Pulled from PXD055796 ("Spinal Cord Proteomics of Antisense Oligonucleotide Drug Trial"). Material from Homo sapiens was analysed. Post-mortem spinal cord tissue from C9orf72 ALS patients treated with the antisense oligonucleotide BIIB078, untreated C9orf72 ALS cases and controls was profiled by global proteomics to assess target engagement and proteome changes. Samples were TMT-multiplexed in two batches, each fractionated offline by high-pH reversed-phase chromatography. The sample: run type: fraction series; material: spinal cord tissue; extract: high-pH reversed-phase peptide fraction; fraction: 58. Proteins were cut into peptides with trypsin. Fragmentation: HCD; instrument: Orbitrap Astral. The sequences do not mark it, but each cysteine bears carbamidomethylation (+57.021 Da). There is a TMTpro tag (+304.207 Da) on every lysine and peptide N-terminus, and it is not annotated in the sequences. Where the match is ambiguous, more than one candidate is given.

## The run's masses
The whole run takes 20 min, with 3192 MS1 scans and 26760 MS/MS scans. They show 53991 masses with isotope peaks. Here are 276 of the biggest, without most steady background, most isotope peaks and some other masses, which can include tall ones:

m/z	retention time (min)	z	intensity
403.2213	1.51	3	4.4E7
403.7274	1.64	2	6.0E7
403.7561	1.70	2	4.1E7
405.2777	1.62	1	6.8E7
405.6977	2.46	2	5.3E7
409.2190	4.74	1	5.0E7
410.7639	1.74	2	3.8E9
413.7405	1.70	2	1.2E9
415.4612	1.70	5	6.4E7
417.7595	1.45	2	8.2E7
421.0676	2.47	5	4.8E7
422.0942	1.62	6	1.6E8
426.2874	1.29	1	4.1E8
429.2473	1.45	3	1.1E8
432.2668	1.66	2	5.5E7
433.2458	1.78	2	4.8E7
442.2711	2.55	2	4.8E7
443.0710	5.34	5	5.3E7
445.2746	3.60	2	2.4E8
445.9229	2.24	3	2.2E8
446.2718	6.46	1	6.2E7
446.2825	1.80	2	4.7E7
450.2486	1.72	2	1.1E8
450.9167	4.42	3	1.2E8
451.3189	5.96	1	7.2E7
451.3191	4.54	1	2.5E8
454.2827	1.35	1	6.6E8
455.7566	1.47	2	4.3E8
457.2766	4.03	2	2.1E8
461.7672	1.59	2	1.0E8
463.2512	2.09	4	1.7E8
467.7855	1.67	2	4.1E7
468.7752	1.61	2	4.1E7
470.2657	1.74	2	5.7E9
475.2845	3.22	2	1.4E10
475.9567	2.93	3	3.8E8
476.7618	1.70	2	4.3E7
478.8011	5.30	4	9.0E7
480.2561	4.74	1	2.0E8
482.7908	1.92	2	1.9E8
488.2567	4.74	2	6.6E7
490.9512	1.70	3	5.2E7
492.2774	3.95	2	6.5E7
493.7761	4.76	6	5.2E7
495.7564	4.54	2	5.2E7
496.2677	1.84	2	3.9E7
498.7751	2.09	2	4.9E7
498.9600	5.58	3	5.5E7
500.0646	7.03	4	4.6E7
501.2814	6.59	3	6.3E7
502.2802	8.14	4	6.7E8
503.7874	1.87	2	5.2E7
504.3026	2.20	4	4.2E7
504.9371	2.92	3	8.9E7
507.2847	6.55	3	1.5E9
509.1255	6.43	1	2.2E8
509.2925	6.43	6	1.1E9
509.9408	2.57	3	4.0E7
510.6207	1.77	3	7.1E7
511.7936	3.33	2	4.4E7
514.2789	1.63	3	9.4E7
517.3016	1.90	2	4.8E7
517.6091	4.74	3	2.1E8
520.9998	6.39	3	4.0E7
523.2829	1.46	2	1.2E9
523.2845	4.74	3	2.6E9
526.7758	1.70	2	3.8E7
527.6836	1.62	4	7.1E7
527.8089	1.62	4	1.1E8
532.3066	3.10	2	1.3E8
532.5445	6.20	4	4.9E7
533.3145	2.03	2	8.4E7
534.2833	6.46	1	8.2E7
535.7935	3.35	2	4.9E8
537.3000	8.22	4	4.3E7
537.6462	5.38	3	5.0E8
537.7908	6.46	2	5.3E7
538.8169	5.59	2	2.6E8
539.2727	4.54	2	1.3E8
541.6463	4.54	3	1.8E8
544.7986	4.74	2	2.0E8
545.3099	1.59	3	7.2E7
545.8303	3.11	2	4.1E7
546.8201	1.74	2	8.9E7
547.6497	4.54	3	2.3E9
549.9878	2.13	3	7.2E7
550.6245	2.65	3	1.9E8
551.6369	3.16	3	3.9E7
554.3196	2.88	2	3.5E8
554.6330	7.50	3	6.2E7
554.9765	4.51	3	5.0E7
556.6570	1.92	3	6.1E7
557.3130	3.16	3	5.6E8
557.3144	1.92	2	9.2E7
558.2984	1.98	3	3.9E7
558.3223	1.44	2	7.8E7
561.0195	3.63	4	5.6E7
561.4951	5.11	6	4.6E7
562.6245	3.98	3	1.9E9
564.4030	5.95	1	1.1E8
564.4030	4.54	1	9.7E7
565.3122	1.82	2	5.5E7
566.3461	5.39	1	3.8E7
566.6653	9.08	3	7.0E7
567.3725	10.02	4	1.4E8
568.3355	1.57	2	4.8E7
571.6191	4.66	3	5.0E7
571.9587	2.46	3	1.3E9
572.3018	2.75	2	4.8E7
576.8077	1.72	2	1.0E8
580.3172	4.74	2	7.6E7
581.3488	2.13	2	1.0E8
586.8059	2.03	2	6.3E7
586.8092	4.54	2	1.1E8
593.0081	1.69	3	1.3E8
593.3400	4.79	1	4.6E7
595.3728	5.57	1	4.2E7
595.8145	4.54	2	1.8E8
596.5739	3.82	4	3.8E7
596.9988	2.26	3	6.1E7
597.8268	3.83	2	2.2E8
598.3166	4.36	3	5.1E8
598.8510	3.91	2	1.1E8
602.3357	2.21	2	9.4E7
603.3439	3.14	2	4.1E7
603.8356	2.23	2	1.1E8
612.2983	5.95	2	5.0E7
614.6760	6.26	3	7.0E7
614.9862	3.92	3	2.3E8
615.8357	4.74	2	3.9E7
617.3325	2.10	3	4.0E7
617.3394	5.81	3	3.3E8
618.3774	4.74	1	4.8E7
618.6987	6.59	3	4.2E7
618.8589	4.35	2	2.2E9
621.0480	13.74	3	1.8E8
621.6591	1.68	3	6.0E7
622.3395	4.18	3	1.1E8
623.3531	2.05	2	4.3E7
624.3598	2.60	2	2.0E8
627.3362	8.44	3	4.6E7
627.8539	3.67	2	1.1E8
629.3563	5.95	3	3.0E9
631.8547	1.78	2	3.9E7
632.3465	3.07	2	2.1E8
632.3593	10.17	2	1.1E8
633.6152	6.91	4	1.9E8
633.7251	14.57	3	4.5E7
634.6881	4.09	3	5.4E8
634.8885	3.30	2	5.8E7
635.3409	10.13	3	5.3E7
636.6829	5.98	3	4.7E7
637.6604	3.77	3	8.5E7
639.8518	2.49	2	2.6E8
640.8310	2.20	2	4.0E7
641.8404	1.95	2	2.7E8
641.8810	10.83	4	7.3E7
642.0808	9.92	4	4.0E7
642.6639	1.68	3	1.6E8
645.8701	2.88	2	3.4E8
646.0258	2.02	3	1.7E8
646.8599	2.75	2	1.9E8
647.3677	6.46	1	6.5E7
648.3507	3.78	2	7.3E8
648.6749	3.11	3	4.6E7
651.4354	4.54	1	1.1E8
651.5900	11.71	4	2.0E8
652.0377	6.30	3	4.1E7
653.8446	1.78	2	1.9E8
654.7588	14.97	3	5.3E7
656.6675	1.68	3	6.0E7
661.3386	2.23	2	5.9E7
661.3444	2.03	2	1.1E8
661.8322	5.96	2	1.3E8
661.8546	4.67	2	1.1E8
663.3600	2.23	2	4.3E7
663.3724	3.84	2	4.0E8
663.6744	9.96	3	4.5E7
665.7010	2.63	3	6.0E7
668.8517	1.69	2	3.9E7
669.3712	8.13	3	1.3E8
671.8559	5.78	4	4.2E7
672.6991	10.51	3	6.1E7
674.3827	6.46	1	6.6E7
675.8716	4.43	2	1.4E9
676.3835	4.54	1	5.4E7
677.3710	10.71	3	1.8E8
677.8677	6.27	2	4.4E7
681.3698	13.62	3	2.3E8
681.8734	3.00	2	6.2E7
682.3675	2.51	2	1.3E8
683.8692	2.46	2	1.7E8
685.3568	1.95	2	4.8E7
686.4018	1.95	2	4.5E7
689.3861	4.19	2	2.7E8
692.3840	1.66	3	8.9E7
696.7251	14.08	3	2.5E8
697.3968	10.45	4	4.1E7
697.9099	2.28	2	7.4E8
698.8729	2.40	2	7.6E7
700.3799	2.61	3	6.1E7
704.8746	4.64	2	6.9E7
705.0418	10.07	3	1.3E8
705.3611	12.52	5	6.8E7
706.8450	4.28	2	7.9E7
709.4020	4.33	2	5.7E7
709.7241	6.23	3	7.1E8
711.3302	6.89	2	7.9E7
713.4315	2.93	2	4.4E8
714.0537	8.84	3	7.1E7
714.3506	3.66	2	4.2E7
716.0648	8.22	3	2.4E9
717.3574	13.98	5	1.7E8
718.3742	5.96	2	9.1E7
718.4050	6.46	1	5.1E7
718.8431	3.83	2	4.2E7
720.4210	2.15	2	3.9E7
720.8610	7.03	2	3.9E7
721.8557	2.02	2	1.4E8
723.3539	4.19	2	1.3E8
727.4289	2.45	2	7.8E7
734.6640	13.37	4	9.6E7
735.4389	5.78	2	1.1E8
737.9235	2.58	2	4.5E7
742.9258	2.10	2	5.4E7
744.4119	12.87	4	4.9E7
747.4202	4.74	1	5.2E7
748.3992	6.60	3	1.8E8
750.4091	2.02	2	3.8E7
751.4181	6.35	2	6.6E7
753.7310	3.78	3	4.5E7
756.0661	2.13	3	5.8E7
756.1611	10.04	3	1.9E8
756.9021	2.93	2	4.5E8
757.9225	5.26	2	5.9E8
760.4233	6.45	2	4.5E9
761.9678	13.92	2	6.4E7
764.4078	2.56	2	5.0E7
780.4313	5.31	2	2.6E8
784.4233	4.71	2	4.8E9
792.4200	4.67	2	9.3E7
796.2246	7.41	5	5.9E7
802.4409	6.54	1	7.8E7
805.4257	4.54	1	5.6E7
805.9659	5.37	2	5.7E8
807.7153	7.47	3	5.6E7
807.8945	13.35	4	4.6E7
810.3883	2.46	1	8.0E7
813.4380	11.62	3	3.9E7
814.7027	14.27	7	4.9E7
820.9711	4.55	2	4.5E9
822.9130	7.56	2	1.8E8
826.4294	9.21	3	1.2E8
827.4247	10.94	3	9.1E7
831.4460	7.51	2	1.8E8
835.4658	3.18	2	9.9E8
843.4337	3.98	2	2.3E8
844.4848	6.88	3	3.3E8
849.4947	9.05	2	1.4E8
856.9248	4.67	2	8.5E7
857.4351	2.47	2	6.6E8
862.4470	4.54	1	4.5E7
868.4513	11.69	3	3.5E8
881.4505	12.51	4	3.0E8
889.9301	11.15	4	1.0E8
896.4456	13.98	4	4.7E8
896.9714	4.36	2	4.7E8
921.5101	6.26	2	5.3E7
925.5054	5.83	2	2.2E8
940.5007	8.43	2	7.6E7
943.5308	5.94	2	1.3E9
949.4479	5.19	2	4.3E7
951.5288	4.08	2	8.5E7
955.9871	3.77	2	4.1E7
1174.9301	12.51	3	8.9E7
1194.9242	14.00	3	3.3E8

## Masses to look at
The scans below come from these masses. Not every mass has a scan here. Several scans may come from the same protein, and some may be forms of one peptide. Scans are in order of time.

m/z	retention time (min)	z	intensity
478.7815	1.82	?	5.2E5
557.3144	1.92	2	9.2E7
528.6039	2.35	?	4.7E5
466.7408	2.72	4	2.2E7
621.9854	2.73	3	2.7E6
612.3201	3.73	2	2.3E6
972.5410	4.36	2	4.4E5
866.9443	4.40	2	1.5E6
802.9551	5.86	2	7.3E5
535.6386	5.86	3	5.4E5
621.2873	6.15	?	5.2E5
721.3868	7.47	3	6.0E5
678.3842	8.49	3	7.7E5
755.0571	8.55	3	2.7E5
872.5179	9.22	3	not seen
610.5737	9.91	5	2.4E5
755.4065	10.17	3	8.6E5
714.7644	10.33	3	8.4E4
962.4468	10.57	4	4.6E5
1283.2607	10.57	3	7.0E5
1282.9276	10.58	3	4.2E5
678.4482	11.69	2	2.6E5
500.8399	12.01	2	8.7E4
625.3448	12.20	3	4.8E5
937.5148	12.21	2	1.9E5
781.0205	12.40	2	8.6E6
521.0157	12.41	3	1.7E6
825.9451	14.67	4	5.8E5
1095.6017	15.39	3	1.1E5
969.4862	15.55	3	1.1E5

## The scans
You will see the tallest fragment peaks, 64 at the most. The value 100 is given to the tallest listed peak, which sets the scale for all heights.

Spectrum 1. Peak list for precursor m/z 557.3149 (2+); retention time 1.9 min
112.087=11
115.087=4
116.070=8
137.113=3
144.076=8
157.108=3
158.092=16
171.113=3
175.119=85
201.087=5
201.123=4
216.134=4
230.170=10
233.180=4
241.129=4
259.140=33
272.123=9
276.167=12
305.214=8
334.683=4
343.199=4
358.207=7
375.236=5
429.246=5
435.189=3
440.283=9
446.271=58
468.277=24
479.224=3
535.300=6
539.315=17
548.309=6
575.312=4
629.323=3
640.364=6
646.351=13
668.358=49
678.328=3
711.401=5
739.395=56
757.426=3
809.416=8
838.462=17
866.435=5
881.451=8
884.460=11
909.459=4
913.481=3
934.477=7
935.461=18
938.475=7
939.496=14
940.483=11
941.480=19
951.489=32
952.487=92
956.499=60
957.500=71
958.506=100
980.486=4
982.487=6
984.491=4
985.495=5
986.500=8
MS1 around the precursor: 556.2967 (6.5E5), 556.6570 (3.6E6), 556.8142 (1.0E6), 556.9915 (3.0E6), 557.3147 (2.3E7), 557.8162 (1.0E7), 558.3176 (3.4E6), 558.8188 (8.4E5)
Sequence: YAEAVTR [almost certain]
Interpreted peaks: R-NH3 immonium (112.087), y1-H2O (157.108), y1-NH3 (158.092), int(AV) (171.113), y1 (175.119), int(AE) (201.087), int(VT) (201.123), y2-NH3 (259.140), int(AEA) (272.123), y2 (276.167), cleaved tag (305.214), y3-NH3 (358.207), y3 (375.236), y4-NH3 (429.246), a1 (440.283), y4 (446.271), b1 (468.277), b2 (539.315), precursor-H2O^2 (548.309), y5 (575.312), y6-NH3 (629.323), a3 (640.364), y6 (646.351), b3 (668.358), a4 (711.401), b4 (739.395), b5 (838.462)

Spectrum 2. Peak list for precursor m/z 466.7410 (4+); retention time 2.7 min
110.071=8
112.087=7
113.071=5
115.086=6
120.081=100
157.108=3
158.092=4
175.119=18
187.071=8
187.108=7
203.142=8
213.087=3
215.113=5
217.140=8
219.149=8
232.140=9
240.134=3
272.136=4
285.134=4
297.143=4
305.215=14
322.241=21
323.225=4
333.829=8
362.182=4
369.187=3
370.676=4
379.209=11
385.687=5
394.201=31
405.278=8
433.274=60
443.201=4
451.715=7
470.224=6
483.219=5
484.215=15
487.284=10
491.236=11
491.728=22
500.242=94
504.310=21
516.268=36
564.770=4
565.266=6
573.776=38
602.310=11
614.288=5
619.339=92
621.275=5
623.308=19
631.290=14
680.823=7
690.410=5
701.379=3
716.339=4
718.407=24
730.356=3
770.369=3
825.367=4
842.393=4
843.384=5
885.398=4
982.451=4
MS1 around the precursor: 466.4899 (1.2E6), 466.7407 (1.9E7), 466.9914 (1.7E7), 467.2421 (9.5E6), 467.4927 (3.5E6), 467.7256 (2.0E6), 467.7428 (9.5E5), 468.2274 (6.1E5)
Sequence: QADVFPDRDHFGR [almost certain]
Interpreted peaks: H immonium (110.071), R-NH3 immonium (112.087), F immonium (120.081), y1-H2O (157.108), y1-NH3 (158.092), y1 (175.119), int(AD) (187.071), int(PD) (213.087), y2-NH3 (215.113), y2 (232.140), int(DR) (272.136), int(HF) (285.134), cleaved tag (305.215), y8^3 (333.829), y3-NH3 (362.182), int(PDR) (369.187), y3 (379.209), y6-NH3^2 (385.687), y6^2 (394.201), a1 (405.278), b1 (433.274), y7-NH3^2 (443.201), y7^2 (451.715), int(PDRD) (484.215), b2-NH3 (487.284), y8-H2O^2 (491.236), y8-NH3^2 (491.728), y8^2 (500.242), b2 (504.310), y4 (516.268), y9-H2O^2 (564.770), y9-NH3^2 (565.266), y9^2 (573.776), b3-NH3 (602.310), b3 (619.339), int(PDRDH) (621.275), y10^2 (623.308), y5 (631.290), y11^2 (680.823), a4 (690.410), b4-NH3 (701.379), y12^2 (716.339), b4 (718.407), y6-NH3 (770.369), y7-NH3 (885.398), y8-NH3 (982.451)

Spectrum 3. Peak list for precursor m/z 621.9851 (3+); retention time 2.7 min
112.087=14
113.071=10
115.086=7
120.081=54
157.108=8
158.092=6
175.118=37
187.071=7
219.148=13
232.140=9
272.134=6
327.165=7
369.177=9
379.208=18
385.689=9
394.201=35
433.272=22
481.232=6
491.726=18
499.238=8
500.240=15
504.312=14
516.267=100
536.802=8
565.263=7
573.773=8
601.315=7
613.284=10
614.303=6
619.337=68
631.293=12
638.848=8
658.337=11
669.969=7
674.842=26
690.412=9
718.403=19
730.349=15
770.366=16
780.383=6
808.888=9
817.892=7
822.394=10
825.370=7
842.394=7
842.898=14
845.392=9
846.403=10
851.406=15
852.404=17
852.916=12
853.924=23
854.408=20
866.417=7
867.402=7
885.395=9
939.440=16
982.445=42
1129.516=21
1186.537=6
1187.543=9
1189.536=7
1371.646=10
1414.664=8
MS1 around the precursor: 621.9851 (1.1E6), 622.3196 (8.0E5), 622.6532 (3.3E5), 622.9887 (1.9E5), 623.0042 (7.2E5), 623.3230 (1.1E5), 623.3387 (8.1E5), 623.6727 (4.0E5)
The same neutral mass as scan 2, in a different charge state and at about the same time. Shared peaks include that scan's y1, y2, y3, y4, y5, y6^2, y8^2 and y9^2.
Sequence: QADVFPDRDHFGR [almost certain]
Interpreted peaks: R-NH3 immonium (112.087), F immonium (120.081), y1-H2O (157.108), y1-NH3 (158.092), y1 (175.118), int(AD) (187.071), y2 (232.140), int(DR) (272.134), y3 (379.208), y6-NH3^2 (385.689), y6^2 (394.201), b1 (433.272), y8-NH3^2 (491.726), y4-NH3 (499.238), y8^2 (500.240), b2 (504.312), y4 (516.267), y9-NH3^2 (565.263), y9^2 (573.773), y5-H2O (613.284), y10-H2O^2 (614.303), b3 (619.337), y5 (631.293), b9^2 (674.842), a4 (690.412), b4 (718.403), y6-NH3 (770.366), y7-NH3 (885.395), y8-NH3 (982.445), y9-NH3 (1129.516)

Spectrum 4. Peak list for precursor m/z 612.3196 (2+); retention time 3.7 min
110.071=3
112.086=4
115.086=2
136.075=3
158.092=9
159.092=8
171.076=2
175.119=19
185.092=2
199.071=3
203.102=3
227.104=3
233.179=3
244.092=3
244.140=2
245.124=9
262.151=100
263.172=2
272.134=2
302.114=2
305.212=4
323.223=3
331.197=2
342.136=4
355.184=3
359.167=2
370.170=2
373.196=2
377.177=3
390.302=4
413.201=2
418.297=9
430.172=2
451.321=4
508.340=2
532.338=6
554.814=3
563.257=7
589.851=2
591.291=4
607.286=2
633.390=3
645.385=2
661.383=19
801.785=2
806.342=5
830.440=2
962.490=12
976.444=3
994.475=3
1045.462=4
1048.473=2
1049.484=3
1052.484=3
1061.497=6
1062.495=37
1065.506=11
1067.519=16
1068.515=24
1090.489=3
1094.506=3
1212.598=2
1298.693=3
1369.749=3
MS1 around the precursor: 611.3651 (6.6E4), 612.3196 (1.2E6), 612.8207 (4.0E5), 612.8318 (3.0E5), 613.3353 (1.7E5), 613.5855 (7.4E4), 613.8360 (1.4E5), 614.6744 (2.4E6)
Sequence: LNEWDSR [almost certain]
Interpreted peaks: R-NH3 immonium (112.086), y1-NH3 (158.092), W immonium (159.092), y1 (175.119), int(NE) (244.092), y2-H2O (244.140), y2-NH3 (245.124), y2 (262.151), int(WD) (302.114), cleaved tag (305.212), y3-H2O (359.167), y3 (377.177), a1 (390.302), b1 (418.297), int(NEW) (430.172), b2 (532.338), y4 (563.257), a3 (633.390), b3 (661.383), y6 (806.342), b4-NH3 (830.440), b5 (962.490)

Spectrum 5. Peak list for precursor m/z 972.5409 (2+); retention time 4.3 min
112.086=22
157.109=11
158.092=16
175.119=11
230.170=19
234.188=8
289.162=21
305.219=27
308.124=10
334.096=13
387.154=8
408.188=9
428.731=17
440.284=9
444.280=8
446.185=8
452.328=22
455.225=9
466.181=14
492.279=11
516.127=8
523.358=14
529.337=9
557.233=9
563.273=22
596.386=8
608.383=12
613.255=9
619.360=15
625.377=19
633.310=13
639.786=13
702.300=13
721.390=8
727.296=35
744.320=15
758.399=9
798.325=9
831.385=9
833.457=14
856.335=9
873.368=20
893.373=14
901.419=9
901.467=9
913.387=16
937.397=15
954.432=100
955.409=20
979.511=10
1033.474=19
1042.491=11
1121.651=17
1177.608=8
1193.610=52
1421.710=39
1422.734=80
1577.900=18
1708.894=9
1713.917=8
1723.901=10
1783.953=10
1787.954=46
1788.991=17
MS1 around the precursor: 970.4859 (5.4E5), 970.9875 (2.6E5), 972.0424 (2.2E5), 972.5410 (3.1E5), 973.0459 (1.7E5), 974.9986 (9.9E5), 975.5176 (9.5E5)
Sequence: MKSAASSRGGGGGGR [less likely]; else YRPEEVDIDAK at M+1 [less likely]
Interpreted peaks (first sequence): R-NH3 immonium (112.086), y1-H2O (157.109), y1-NH3 (158.092), y1 (175.119), y3 (289.162), y11-NH3 (901.419)

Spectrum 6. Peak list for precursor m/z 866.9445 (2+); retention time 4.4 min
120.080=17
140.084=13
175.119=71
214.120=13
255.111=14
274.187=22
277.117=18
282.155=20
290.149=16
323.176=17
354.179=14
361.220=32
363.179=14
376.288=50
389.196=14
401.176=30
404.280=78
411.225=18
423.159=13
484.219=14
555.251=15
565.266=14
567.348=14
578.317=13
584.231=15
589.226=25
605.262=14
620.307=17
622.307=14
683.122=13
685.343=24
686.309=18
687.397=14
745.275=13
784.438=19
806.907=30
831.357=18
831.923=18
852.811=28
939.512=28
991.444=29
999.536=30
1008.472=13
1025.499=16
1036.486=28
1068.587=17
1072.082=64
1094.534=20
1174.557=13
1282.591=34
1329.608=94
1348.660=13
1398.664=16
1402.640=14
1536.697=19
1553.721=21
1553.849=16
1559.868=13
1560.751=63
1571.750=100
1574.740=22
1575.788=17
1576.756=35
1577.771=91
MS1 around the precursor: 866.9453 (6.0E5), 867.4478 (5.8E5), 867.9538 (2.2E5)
Sequence: VYASNQEFESVR [almost certain]
Interpreted peaks: F immonium (120.080), y1 (175.119), y2 (274.187), y3 (361.220), a1 (376.288), int(ASNQ) (401.176), b1 (404.280), b2 (567.348), y5-NH3 (620.307), y8-NH3 (991.444), y8 (1008.472), y11 (1329.608)

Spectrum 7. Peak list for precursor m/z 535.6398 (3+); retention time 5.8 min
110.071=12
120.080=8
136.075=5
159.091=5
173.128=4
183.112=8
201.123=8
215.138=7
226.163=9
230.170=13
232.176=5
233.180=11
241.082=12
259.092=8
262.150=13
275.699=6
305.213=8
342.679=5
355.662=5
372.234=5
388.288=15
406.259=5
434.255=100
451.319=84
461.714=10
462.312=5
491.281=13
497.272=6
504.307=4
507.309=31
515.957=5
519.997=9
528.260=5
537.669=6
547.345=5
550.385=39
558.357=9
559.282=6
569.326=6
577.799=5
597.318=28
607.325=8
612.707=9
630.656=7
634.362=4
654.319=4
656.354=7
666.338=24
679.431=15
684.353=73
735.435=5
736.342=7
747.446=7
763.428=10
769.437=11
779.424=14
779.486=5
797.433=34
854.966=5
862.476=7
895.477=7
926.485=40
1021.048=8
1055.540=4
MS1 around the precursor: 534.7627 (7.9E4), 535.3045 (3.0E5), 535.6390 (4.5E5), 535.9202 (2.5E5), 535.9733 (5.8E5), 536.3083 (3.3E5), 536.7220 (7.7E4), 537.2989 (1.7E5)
Sequence: EYSLEEVK [almost certain]
Interpreted peaks: Y immonium (136.075), int(SL-CO) (173.128), int(SL-H2O) (183.112), int(SL) (201.123), y1^2 (226.163), int(EE-H2O) (241.082), int(EE) (259.092), y2^2 (275.699), cleaved tag (305.213), a1 (406.259), b1 (434.255), y1 (451.319), y2 (550.385), a2 (569.326), b2 (597.318), a3 (656.354), b3-H2O (666.338), y3 (679.431), b3 (684.353), a4 (769.437), b4-H2O (779.424), b4 (797.433), b5 (926.485)

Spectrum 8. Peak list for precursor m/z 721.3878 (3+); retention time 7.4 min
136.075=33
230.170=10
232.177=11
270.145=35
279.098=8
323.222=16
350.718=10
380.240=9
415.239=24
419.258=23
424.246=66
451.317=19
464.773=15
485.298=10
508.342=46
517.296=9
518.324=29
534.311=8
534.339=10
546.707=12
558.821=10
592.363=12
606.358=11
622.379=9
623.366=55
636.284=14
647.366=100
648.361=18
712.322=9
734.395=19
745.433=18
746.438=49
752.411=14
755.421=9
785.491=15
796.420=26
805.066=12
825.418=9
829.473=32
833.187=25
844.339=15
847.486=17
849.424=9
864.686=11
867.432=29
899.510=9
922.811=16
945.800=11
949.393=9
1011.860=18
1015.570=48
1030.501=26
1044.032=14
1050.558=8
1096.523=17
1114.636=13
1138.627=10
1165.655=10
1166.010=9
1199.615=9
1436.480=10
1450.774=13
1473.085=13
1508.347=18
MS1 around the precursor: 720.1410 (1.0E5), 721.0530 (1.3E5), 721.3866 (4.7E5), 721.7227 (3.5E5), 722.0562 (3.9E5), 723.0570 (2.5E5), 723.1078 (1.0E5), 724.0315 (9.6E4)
Sequence: NVEVTVSVYDEDGK [almost certain]
Interpreted peaks: Y immonium (136.075), int(YD) (279.098), b1 (419.258), y1 (451.317), y2 (508.342), b2 (518.324), y3 (623.366), b3 (647.366), y4-H2O (734.395), b4 (746.438), y4 (752.411), b5-H2O (829.473), b5 (847.486), y5-H2O (849.424), y5 (867.432), b7-H2O (1015.570), y6 (1030.501), b8-H2O (1114.636)

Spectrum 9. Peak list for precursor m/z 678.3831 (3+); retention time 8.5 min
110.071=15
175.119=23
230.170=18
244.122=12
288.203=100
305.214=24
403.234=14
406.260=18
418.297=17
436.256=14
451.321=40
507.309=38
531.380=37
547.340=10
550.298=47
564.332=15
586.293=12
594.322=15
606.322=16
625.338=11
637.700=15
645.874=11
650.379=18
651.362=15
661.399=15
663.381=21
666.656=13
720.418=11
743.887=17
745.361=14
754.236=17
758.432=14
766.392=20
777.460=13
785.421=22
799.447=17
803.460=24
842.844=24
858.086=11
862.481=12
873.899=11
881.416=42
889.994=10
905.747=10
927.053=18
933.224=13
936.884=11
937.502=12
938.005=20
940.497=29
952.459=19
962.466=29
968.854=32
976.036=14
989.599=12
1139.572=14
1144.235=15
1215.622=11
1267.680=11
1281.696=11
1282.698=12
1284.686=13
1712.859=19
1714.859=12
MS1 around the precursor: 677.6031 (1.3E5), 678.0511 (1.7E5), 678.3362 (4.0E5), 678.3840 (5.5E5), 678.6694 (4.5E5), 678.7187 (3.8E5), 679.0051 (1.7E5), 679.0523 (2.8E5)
Sequence: no confident match

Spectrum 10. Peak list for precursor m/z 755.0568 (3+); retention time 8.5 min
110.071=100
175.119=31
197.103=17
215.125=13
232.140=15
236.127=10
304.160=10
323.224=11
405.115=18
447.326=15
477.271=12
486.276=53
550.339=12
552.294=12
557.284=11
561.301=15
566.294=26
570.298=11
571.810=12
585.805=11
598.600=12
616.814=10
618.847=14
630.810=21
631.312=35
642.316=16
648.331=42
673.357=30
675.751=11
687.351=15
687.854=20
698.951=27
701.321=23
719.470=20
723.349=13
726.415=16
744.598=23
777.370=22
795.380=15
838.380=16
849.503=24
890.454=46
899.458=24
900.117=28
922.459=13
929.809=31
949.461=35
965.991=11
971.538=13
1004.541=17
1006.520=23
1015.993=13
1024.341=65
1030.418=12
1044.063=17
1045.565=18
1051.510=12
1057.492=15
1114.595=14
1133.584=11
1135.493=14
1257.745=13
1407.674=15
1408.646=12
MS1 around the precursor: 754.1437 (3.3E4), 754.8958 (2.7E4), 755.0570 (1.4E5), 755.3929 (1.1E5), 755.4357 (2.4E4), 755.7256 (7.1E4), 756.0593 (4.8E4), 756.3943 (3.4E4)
Sequence: LLTSHDCEILESEVTGR [almost certain]
Interpreted peaks: H immonium (110.071), y1 (175.119), y2 (232.140), b6-H2O^2 (477.271), b6^2 (486.276), b7-H2O^2 (557.284), y5 (561.301), b7^2 (566.294), b8^2 (630.810), y6-NH3 (631.312), y6 (648.331), b9^2 (687.351), b9^2 M+1 (687.854), b4 (719.470), y7 (777.370), y8 (890.454), b14^2 (965.991), b6 (971.538)

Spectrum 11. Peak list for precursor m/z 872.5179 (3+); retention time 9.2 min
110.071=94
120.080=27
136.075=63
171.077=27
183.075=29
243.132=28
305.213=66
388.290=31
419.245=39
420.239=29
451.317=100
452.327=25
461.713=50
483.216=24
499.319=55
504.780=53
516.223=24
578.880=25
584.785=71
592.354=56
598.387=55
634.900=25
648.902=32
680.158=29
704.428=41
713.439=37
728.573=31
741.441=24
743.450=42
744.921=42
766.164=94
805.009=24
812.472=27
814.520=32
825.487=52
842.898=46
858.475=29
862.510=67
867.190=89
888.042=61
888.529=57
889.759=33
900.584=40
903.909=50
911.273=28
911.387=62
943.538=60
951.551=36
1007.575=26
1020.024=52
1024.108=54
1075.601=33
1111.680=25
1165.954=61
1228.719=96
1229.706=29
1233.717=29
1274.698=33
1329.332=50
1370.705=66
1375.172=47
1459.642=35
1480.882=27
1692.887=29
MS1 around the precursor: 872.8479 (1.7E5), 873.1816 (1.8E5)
Sequence: KYPWIQLAGHAGSFK [highly likely]
Interpreted peaks: H immonium (110.071), F immonium (120.080), Y immonium (136.075), cleaved tag (305.213), y1 (451.317), b3^2 (499.319), b4^2 (592.354), y2 (598.387), b5^2 (648.902), b6-NH3^2 (704.428), y13^2 (858.475), b2 (900.584), y7 (1007.575)

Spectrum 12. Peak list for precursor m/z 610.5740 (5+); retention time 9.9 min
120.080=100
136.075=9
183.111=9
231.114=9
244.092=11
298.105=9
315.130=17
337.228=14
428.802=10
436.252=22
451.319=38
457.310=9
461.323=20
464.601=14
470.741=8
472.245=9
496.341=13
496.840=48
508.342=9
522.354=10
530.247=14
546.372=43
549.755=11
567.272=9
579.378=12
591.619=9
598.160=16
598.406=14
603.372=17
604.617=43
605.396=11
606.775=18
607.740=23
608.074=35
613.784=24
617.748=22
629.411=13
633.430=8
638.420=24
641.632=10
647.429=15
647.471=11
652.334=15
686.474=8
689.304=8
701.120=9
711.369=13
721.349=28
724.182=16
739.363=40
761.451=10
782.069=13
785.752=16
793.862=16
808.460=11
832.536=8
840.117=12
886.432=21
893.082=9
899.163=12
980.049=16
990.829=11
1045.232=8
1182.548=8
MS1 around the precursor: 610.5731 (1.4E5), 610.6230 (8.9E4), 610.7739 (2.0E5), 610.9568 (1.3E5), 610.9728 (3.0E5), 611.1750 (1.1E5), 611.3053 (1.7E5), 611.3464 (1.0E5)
Sequence: IKAAVPSIKFCLDNGAK [highly likely]
Interpreted peaks: F immonium (120.080), y1 (451.319), b3^2 (461.323), b4^2 (496.840), y2 (522.354), b5^2 (546.372), y3 (579.378), b9^3 (607.740), b9^3 M+1 (608.074), b7-H2O^2 (629.411), b7^2 (638.420), y5 (808.460)

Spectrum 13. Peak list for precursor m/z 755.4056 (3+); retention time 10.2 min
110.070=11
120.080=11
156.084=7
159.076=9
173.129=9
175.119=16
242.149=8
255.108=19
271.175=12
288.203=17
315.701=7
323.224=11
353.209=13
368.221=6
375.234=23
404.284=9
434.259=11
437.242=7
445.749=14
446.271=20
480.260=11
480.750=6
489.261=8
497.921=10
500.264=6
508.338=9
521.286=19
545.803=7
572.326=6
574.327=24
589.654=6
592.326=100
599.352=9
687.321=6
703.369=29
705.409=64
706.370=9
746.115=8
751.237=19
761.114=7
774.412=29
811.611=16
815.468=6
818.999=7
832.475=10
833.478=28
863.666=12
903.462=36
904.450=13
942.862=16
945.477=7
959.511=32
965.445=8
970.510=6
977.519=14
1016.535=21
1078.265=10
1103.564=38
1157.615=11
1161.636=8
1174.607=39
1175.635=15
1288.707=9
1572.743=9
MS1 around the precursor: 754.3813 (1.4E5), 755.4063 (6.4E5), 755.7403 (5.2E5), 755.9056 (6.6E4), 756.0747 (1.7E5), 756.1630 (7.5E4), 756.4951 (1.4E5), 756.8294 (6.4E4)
Sequence: ESAIQGSLASLEAEQASIR [almost certain]
Interpreted peaks: int(SA) (159.076), y1 (175.119), int(IQ) (242.149), y2-NH3 (271.175), y2 (288.203), y3 (375.234), b1 (434.259), y4 (446.271), y9-NH3^2 (500.264), b2 (521.286), y5 (574.327), b3 (592.326), y6 (703.369), b4 (705.409), y7 (774.412), b5-H2O (815.468), b5 (833.478), y8 (903.462), b7-H2O (959.511), b7 (977.519), y9 (1016.535), y10 (1103.564), b9 (1161.636), y11 (1174.607)

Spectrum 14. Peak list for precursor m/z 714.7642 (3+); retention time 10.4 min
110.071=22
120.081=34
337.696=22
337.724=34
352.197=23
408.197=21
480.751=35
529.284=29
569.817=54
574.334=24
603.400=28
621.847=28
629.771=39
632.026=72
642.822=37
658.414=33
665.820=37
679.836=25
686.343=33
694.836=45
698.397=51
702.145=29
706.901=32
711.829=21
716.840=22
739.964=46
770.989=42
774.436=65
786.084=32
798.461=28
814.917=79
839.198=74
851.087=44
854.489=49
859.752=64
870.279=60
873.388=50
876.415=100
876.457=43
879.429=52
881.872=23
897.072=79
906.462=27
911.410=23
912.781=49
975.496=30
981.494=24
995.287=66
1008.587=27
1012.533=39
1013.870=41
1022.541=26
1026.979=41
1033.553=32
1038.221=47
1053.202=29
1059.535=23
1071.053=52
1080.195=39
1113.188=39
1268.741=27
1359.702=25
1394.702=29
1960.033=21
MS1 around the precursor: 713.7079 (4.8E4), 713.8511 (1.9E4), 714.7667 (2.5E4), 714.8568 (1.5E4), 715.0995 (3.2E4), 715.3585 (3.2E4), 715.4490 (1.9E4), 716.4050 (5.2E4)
Sequence: ELTGRTLLSVPGYK [about even]
Interpreted peaks: y12^2 (798.461)

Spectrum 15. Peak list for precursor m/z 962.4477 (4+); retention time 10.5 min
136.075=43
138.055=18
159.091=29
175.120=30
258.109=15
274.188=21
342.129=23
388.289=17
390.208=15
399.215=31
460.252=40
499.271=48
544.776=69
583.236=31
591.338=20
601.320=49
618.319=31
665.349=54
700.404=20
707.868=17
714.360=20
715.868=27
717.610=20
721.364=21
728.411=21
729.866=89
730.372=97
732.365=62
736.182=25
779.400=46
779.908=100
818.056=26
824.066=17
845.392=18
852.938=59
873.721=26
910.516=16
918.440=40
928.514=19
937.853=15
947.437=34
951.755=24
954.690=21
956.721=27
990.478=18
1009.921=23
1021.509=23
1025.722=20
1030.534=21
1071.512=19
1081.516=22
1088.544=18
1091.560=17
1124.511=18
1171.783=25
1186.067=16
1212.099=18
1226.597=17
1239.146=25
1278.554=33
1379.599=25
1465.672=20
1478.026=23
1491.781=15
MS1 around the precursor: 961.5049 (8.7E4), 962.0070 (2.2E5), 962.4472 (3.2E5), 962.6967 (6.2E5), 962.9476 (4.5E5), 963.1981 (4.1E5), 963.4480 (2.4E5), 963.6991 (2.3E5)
Sequence: GTQHSLCIQEVFPEDTGTYTCEAWNSAGEVR [almost certain]
Interpreted peaks: Y immonium (136.075), W immonium (159.091), y1 (175.120), int(QE) (258.109), y2 (274.188), int(PED) (342.129), b5-H2O^2 (399.215), y4 (460.252), b7^2 (544.776), b3 (591.338), b8^2 (601.320), y6 (618.319), b9^2 (665.349), a4 (700.404), y7-H2O (714.360), b10-NH3^2 (721.364), b4 (728.411), b10^2 (729.866), b10^2 M+1 (730.372), y7 (732.365), b11^2 (779.400), b12^2 (852.938), b6-H2O (910.516), y8 (918.440), b6 (928.514), b7-NH3 (1071.512), b7 (1088.544), y11 (1278.554), y12 (1379.599)

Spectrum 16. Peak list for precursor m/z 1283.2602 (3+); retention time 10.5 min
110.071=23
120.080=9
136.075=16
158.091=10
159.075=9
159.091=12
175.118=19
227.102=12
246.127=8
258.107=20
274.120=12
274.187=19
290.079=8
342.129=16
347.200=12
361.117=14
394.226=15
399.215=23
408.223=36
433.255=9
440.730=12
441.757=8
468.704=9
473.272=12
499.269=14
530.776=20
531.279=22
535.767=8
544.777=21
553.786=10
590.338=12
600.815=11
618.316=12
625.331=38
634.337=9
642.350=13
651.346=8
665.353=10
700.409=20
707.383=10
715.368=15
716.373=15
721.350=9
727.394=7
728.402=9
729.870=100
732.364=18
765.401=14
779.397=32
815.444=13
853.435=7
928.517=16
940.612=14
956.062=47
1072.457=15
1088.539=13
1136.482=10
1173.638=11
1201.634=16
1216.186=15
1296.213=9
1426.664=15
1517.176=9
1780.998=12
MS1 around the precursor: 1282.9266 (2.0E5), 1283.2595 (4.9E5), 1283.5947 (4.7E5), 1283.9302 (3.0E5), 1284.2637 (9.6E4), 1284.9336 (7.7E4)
Sequence: GTQHSLCIQEVFPEDTGTYTCEAWNSAGEVR at M+1 [highly likely]
Interpreted peaks: H immonium (110.071), F immonium (120.080), Y immonium (136.075), y1-NH3 (158.091), int(TG) (159.075), W immonium (159.091), y1 (175.118), int(PE) (227.102), int(LC-CO) (246.127), int(QE) (258.107), int(LC) (274.120), y2 (274.187), int(CE) (290.079), int(PED) (342.129), int(CEA) (361.117), b5-H2O^2 (399.215), b5^2 (408.223), y5 (531.279), b7-H2O^2 (535.767), b7^2 (544.777), y6 (618.316), b9^2 (665.353), a4 (700.409), b10-NH3^2 (721.350), b4 (728.402), b10^2 (729.870), y7 (732.364), b11^2 (779.397), b5 (815.444), b6 (928.517), b7 (1088.539), y20-H2O^2 (1136.482), a8 (1173.638), b8 (1201.634)

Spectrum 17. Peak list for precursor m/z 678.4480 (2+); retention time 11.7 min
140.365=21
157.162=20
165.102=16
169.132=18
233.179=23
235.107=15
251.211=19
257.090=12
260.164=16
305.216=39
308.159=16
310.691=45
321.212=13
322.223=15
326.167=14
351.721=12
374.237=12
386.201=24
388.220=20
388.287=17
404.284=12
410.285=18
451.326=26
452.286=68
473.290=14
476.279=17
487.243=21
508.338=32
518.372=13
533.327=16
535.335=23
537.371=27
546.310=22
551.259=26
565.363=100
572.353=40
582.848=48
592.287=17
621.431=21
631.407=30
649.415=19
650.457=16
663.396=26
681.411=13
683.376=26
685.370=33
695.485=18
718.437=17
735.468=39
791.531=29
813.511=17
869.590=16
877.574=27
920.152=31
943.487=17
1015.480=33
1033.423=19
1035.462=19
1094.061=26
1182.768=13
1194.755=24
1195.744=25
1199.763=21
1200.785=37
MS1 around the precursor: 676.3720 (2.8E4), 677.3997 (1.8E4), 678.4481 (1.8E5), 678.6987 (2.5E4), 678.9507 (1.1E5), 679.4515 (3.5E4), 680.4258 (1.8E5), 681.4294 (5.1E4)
Sequence: FLIGLGK [about even]
Interpreted peaks: cleaved tag (305.216), y1 (451.326), b1 (452.286), y2 (508.338), a2 (537.371), b2 (565.363), y3 (621.431), a3 (650.457), b4 (735.468), y5 (791.531)

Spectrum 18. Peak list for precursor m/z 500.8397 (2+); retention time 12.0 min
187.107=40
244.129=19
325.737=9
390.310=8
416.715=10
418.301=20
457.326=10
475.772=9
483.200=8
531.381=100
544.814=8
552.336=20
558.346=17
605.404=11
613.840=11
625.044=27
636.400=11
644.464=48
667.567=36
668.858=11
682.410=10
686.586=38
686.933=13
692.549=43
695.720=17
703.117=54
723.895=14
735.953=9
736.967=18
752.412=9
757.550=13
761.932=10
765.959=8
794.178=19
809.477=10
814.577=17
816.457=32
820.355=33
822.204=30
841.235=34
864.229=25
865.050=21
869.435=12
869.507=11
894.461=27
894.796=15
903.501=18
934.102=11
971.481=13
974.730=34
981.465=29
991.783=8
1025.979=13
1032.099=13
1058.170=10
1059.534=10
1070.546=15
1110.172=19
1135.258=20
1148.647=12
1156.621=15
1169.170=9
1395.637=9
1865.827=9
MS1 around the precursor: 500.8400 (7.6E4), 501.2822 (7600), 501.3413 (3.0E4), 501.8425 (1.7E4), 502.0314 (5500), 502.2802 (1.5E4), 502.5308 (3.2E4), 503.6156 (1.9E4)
Sequence: LLLLGAP [less likely]; else LILIGAP [less likely]; else LLLIGAP [less likely]
Interpreted peaks (first sequence): y2 (187.107), y3 (244.129), a1 (390.310), b1 (418.301), b2 (531.381), b3 (644.464), b4 (757.550), b5 (814.577)

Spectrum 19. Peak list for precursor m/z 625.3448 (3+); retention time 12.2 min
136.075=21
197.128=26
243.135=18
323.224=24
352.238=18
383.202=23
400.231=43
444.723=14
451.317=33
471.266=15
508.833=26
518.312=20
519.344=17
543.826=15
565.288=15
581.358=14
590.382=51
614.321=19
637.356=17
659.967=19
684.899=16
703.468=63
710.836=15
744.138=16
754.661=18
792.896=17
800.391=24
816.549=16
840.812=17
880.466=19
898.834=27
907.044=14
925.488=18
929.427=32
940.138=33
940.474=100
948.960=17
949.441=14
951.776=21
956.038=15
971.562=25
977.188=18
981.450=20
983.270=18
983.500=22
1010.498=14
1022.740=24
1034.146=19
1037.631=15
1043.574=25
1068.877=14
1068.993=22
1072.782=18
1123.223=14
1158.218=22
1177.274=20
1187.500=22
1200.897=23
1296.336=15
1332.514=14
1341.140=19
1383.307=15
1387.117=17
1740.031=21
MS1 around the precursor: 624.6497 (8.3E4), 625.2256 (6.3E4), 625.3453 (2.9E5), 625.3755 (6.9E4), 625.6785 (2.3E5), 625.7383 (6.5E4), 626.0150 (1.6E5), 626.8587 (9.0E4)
Sequence: LTAIIEEAEEAPGAR [almost certain]
Interpreted peaks: y4-NH3 (383.202), y4 (400.231), y5 (471.266), b2 (519.344), b3 (590.382), b4 (703.468), y8 (800.391), b5 (816.549), y9 (929.427)

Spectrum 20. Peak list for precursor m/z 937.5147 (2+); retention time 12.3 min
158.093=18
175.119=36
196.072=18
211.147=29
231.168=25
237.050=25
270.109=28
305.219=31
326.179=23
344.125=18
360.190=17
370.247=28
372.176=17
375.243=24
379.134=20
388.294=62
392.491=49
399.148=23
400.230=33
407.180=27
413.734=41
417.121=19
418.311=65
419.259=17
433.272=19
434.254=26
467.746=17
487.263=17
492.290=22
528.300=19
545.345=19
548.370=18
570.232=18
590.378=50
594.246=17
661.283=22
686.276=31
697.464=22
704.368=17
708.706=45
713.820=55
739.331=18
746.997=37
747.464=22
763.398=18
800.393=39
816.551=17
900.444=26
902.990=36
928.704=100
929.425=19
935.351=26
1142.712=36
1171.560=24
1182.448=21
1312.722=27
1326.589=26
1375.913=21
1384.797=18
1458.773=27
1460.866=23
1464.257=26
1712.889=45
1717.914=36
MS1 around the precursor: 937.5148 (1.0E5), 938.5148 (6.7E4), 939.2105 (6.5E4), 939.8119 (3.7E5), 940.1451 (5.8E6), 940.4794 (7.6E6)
Same neutral mass as scan 19, at another charge and at about the same time. The peaks in common include scan 19's b3, b5, y4, y8 and y9.
Sequence: LTAIIEEAEEAPGAR [highly likely]
Interpreted peaks: y1-NH3 (158.093), y1 (175.119), y4 (400.230), b3 (590.378), y8 (800.393), b5 (816.551), y9 (929.425), y11 (1171.560)

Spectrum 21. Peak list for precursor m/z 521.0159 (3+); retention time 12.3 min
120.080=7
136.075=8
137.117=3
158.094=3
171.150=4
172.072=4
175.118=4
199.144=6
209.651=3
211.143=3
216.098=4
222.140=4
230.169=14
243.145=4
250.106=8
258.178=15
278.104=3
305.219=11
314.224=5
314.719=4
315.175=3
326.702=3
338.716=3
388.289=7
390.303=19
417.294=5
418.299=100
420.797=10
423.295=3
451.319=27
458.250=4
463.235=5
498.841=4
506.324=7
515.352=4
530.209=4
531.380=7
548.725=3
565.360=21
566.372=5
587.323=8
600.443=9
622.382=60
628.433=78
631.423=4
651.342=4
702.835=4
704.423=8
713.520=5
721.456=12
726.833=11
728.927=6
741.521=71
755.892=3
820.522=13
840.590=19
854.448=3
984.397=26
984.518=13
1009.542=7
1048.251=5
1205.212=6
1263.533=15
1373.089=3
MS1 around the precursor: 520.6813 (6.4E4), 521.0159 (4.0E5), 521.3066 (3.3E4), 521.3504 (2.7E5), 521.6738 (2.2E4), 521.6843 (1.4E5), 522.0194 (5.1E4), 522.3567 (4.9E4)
Sequence: IPLLVVGNK [almost certain]
Interpreted peaks: int(VV-CO) (171.150), int(GN) (172.072), int(VV) (199.144), int(PL) (211.143), a1 (390.303), b1 (418.299), int(PLLV) (423.295), y1 (451.319), b2 (515.352), y2 (565.360), a3 (600.443), y3 (622.382), b3 (628.433), y4-NH3 (704.423), a4 (713.520), y4 (721.456), b4 (741.521), y5 (820.522), b5 (840.590)

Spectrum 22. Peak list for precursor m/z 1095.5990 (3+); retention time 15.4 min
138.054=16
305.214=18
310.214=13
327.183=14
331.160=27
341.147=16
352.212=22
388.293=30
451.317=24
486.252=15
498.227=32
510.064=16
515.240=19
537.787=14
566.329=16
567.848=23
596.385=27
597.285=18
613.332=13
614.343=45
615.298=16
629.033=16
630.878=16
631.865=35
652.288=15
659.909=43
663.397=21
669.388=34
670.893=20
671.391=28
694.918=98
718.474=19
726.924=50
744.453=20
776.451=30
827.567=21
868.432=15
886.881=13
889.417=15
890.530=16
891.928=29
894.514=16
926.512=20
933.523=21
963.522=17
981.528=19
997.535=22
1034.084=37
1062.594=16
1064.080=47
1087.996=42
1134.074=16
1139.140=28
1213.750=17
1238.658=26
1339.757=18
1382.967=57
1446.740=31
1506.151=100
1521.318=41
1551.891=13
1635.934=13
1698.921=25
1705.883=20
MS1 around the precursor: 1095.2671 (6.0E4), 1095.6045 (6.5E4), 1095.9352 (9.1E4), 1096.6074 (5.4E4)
Sequence: FNRPFLM[Oxidation]IIVPTDTQNIFFMSK at M+1 [about even]
Interpreted peaks: cleaved tag (305.214), y1 (451.317), b2 (566.329), y3 (669.388), b9^2 (726.924), b10^2 (776.451), y5 (963.522), b6-NH3 (1062.594), b8 (1339.757), b10 (1551.891)

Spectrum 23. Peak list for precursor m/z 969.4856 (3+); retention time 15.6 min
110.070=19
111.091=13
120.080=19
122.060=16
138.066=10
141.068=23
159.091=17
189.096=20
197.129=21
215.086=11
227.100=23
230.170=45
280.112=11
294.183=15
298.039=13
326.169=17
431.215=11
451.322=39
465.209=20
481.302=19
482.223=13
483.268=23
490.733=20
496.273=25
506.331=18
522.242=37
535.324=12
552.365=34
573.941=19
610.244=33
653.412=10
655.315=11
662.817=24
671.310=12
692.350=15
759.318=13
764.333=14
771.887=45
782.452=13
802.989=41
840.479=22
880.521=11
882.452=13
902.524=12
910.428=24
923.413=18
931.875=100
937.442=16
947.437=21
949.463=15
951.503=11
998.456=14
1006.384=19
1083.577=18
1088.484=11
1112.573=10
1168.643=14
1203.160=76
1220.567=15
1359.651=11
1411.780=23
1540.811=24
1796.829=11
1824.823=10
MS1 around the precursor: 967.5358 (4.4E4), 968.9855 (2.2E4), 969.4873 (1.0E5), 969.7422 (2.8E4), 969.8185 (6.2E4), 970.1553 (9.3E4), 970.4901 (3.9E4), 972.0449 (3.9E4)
Sequence: EEEGESPLDSLAETFWETTK [highly likely]
Interpreted peaks: F immonium (120.080), W immonium (159.091), y1 (451.322), y2 (552.365), y3 (653.412), b3 (692.350), y4 (782.452), b6-H2O (947.437), y5-NH3 (951.503)

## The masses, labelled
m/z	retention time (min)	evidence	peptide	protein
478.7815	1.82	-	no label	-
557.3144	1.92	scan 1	YAEAVTR	PGK1
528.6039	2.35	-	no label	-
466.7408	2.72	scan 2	QADVFPDRDHFGR	MCCC2
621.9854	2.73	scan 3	QADVFPDRDHFGR	MCCC2
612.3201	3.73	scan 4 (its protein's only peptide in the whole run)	LNEWDSR	EIF3D (rests on one peptide)
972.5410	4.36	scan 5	MKSAASSRGGGGGGR (only a guess)	-
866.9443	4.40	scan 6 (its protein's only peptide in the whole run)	VYASNQEFESVR	USP47 (rests on one peptide)
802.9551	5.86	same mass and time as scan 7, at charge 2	EYSLEEVK	RNF213
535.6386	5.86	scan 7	EYSLEEVK	RNF213
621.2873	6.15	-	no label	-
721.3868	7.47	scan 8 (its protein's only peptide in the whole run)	NVEVTVSVYDEDGK	DOCK1 (rests on one peptide)
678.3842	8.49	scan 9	no label	-
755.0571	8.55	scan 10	LLTSHDCEILESEVTGR	RNF213
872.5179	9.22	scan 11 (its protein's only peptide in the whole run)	KYPWIQLAGHAGSFK	ITPKB (rests on one peptide)
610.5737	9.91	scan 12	IKAAVPSIKFCLDNGAK	PGK1
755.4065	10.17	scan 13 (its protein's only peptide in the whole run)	ESAIQGSLASLEAEQASIR	FYCO1 (rests on one peptide)
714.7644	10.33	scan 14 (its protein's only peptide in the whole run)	ELTGRTLLSVPGYK (uncertain)	VARS1, if the peptide is right (rests on one peptide)
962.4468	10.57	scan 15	GTQHSLCIQEVFPEDTGTYTCEAWNSAGEVR	MYLK
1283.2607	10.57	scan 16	GTQHSLCIQEVFPEDTGTYTCEAWNSAGEVR at M+1	MYLK
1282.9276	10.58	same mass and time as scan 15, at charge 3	GTQHSLCIQEVFPEDTGTYTCEAWNSAGEVR	MYLK
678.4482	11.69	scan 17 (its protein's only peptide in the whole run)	FLIGLGK (uncertain)	CMTR1, if the peptide is right (rests on one peptide)
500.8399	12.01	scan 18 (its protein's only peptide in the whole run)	LLLLGAP (I or L uncertain)	VWA8 (or a close relative) (rests on one peptide)
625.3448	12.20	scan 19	LTAIIEEAEEAPGAR	EPPK1
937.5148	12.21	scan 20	LTAIIEEAEEAPGAR	EPPK1
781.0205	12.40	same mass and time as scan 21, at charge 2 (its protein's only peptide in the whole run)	IPLLVVGNK	RALB (rests on one peptide)
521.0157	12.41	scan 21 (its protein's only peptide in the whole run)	IPLLVVGNK	RALB (rests on one peptide)
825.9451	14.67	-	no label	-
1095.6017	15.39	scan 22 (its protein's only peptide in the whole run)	FNRPFLM[Oxidation]IIVPTDTQNIFFMSK at M+1 (only a guess)	SERPINA3, if the peptide is right (rests on one peptide)
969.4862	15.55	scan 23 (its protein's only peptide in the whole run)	EEEGESPLDSLAETFWETTK	TPP2 (rests on one peptide)

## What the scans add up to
- Scans 1 and 12: 2 peptides of Phosphoglycerate kinase 1 (PGK1, P00558). These scans cover residues 40-56 and 324-330 of its 417 residues.
- Scans 7 and 10: 2 peptides of E3 ubiquitin-protein ligase RNF213 (RNF213, Q63HN8). These scans cover residues 1579-1586 and 3324-3340 of its 5207 residues.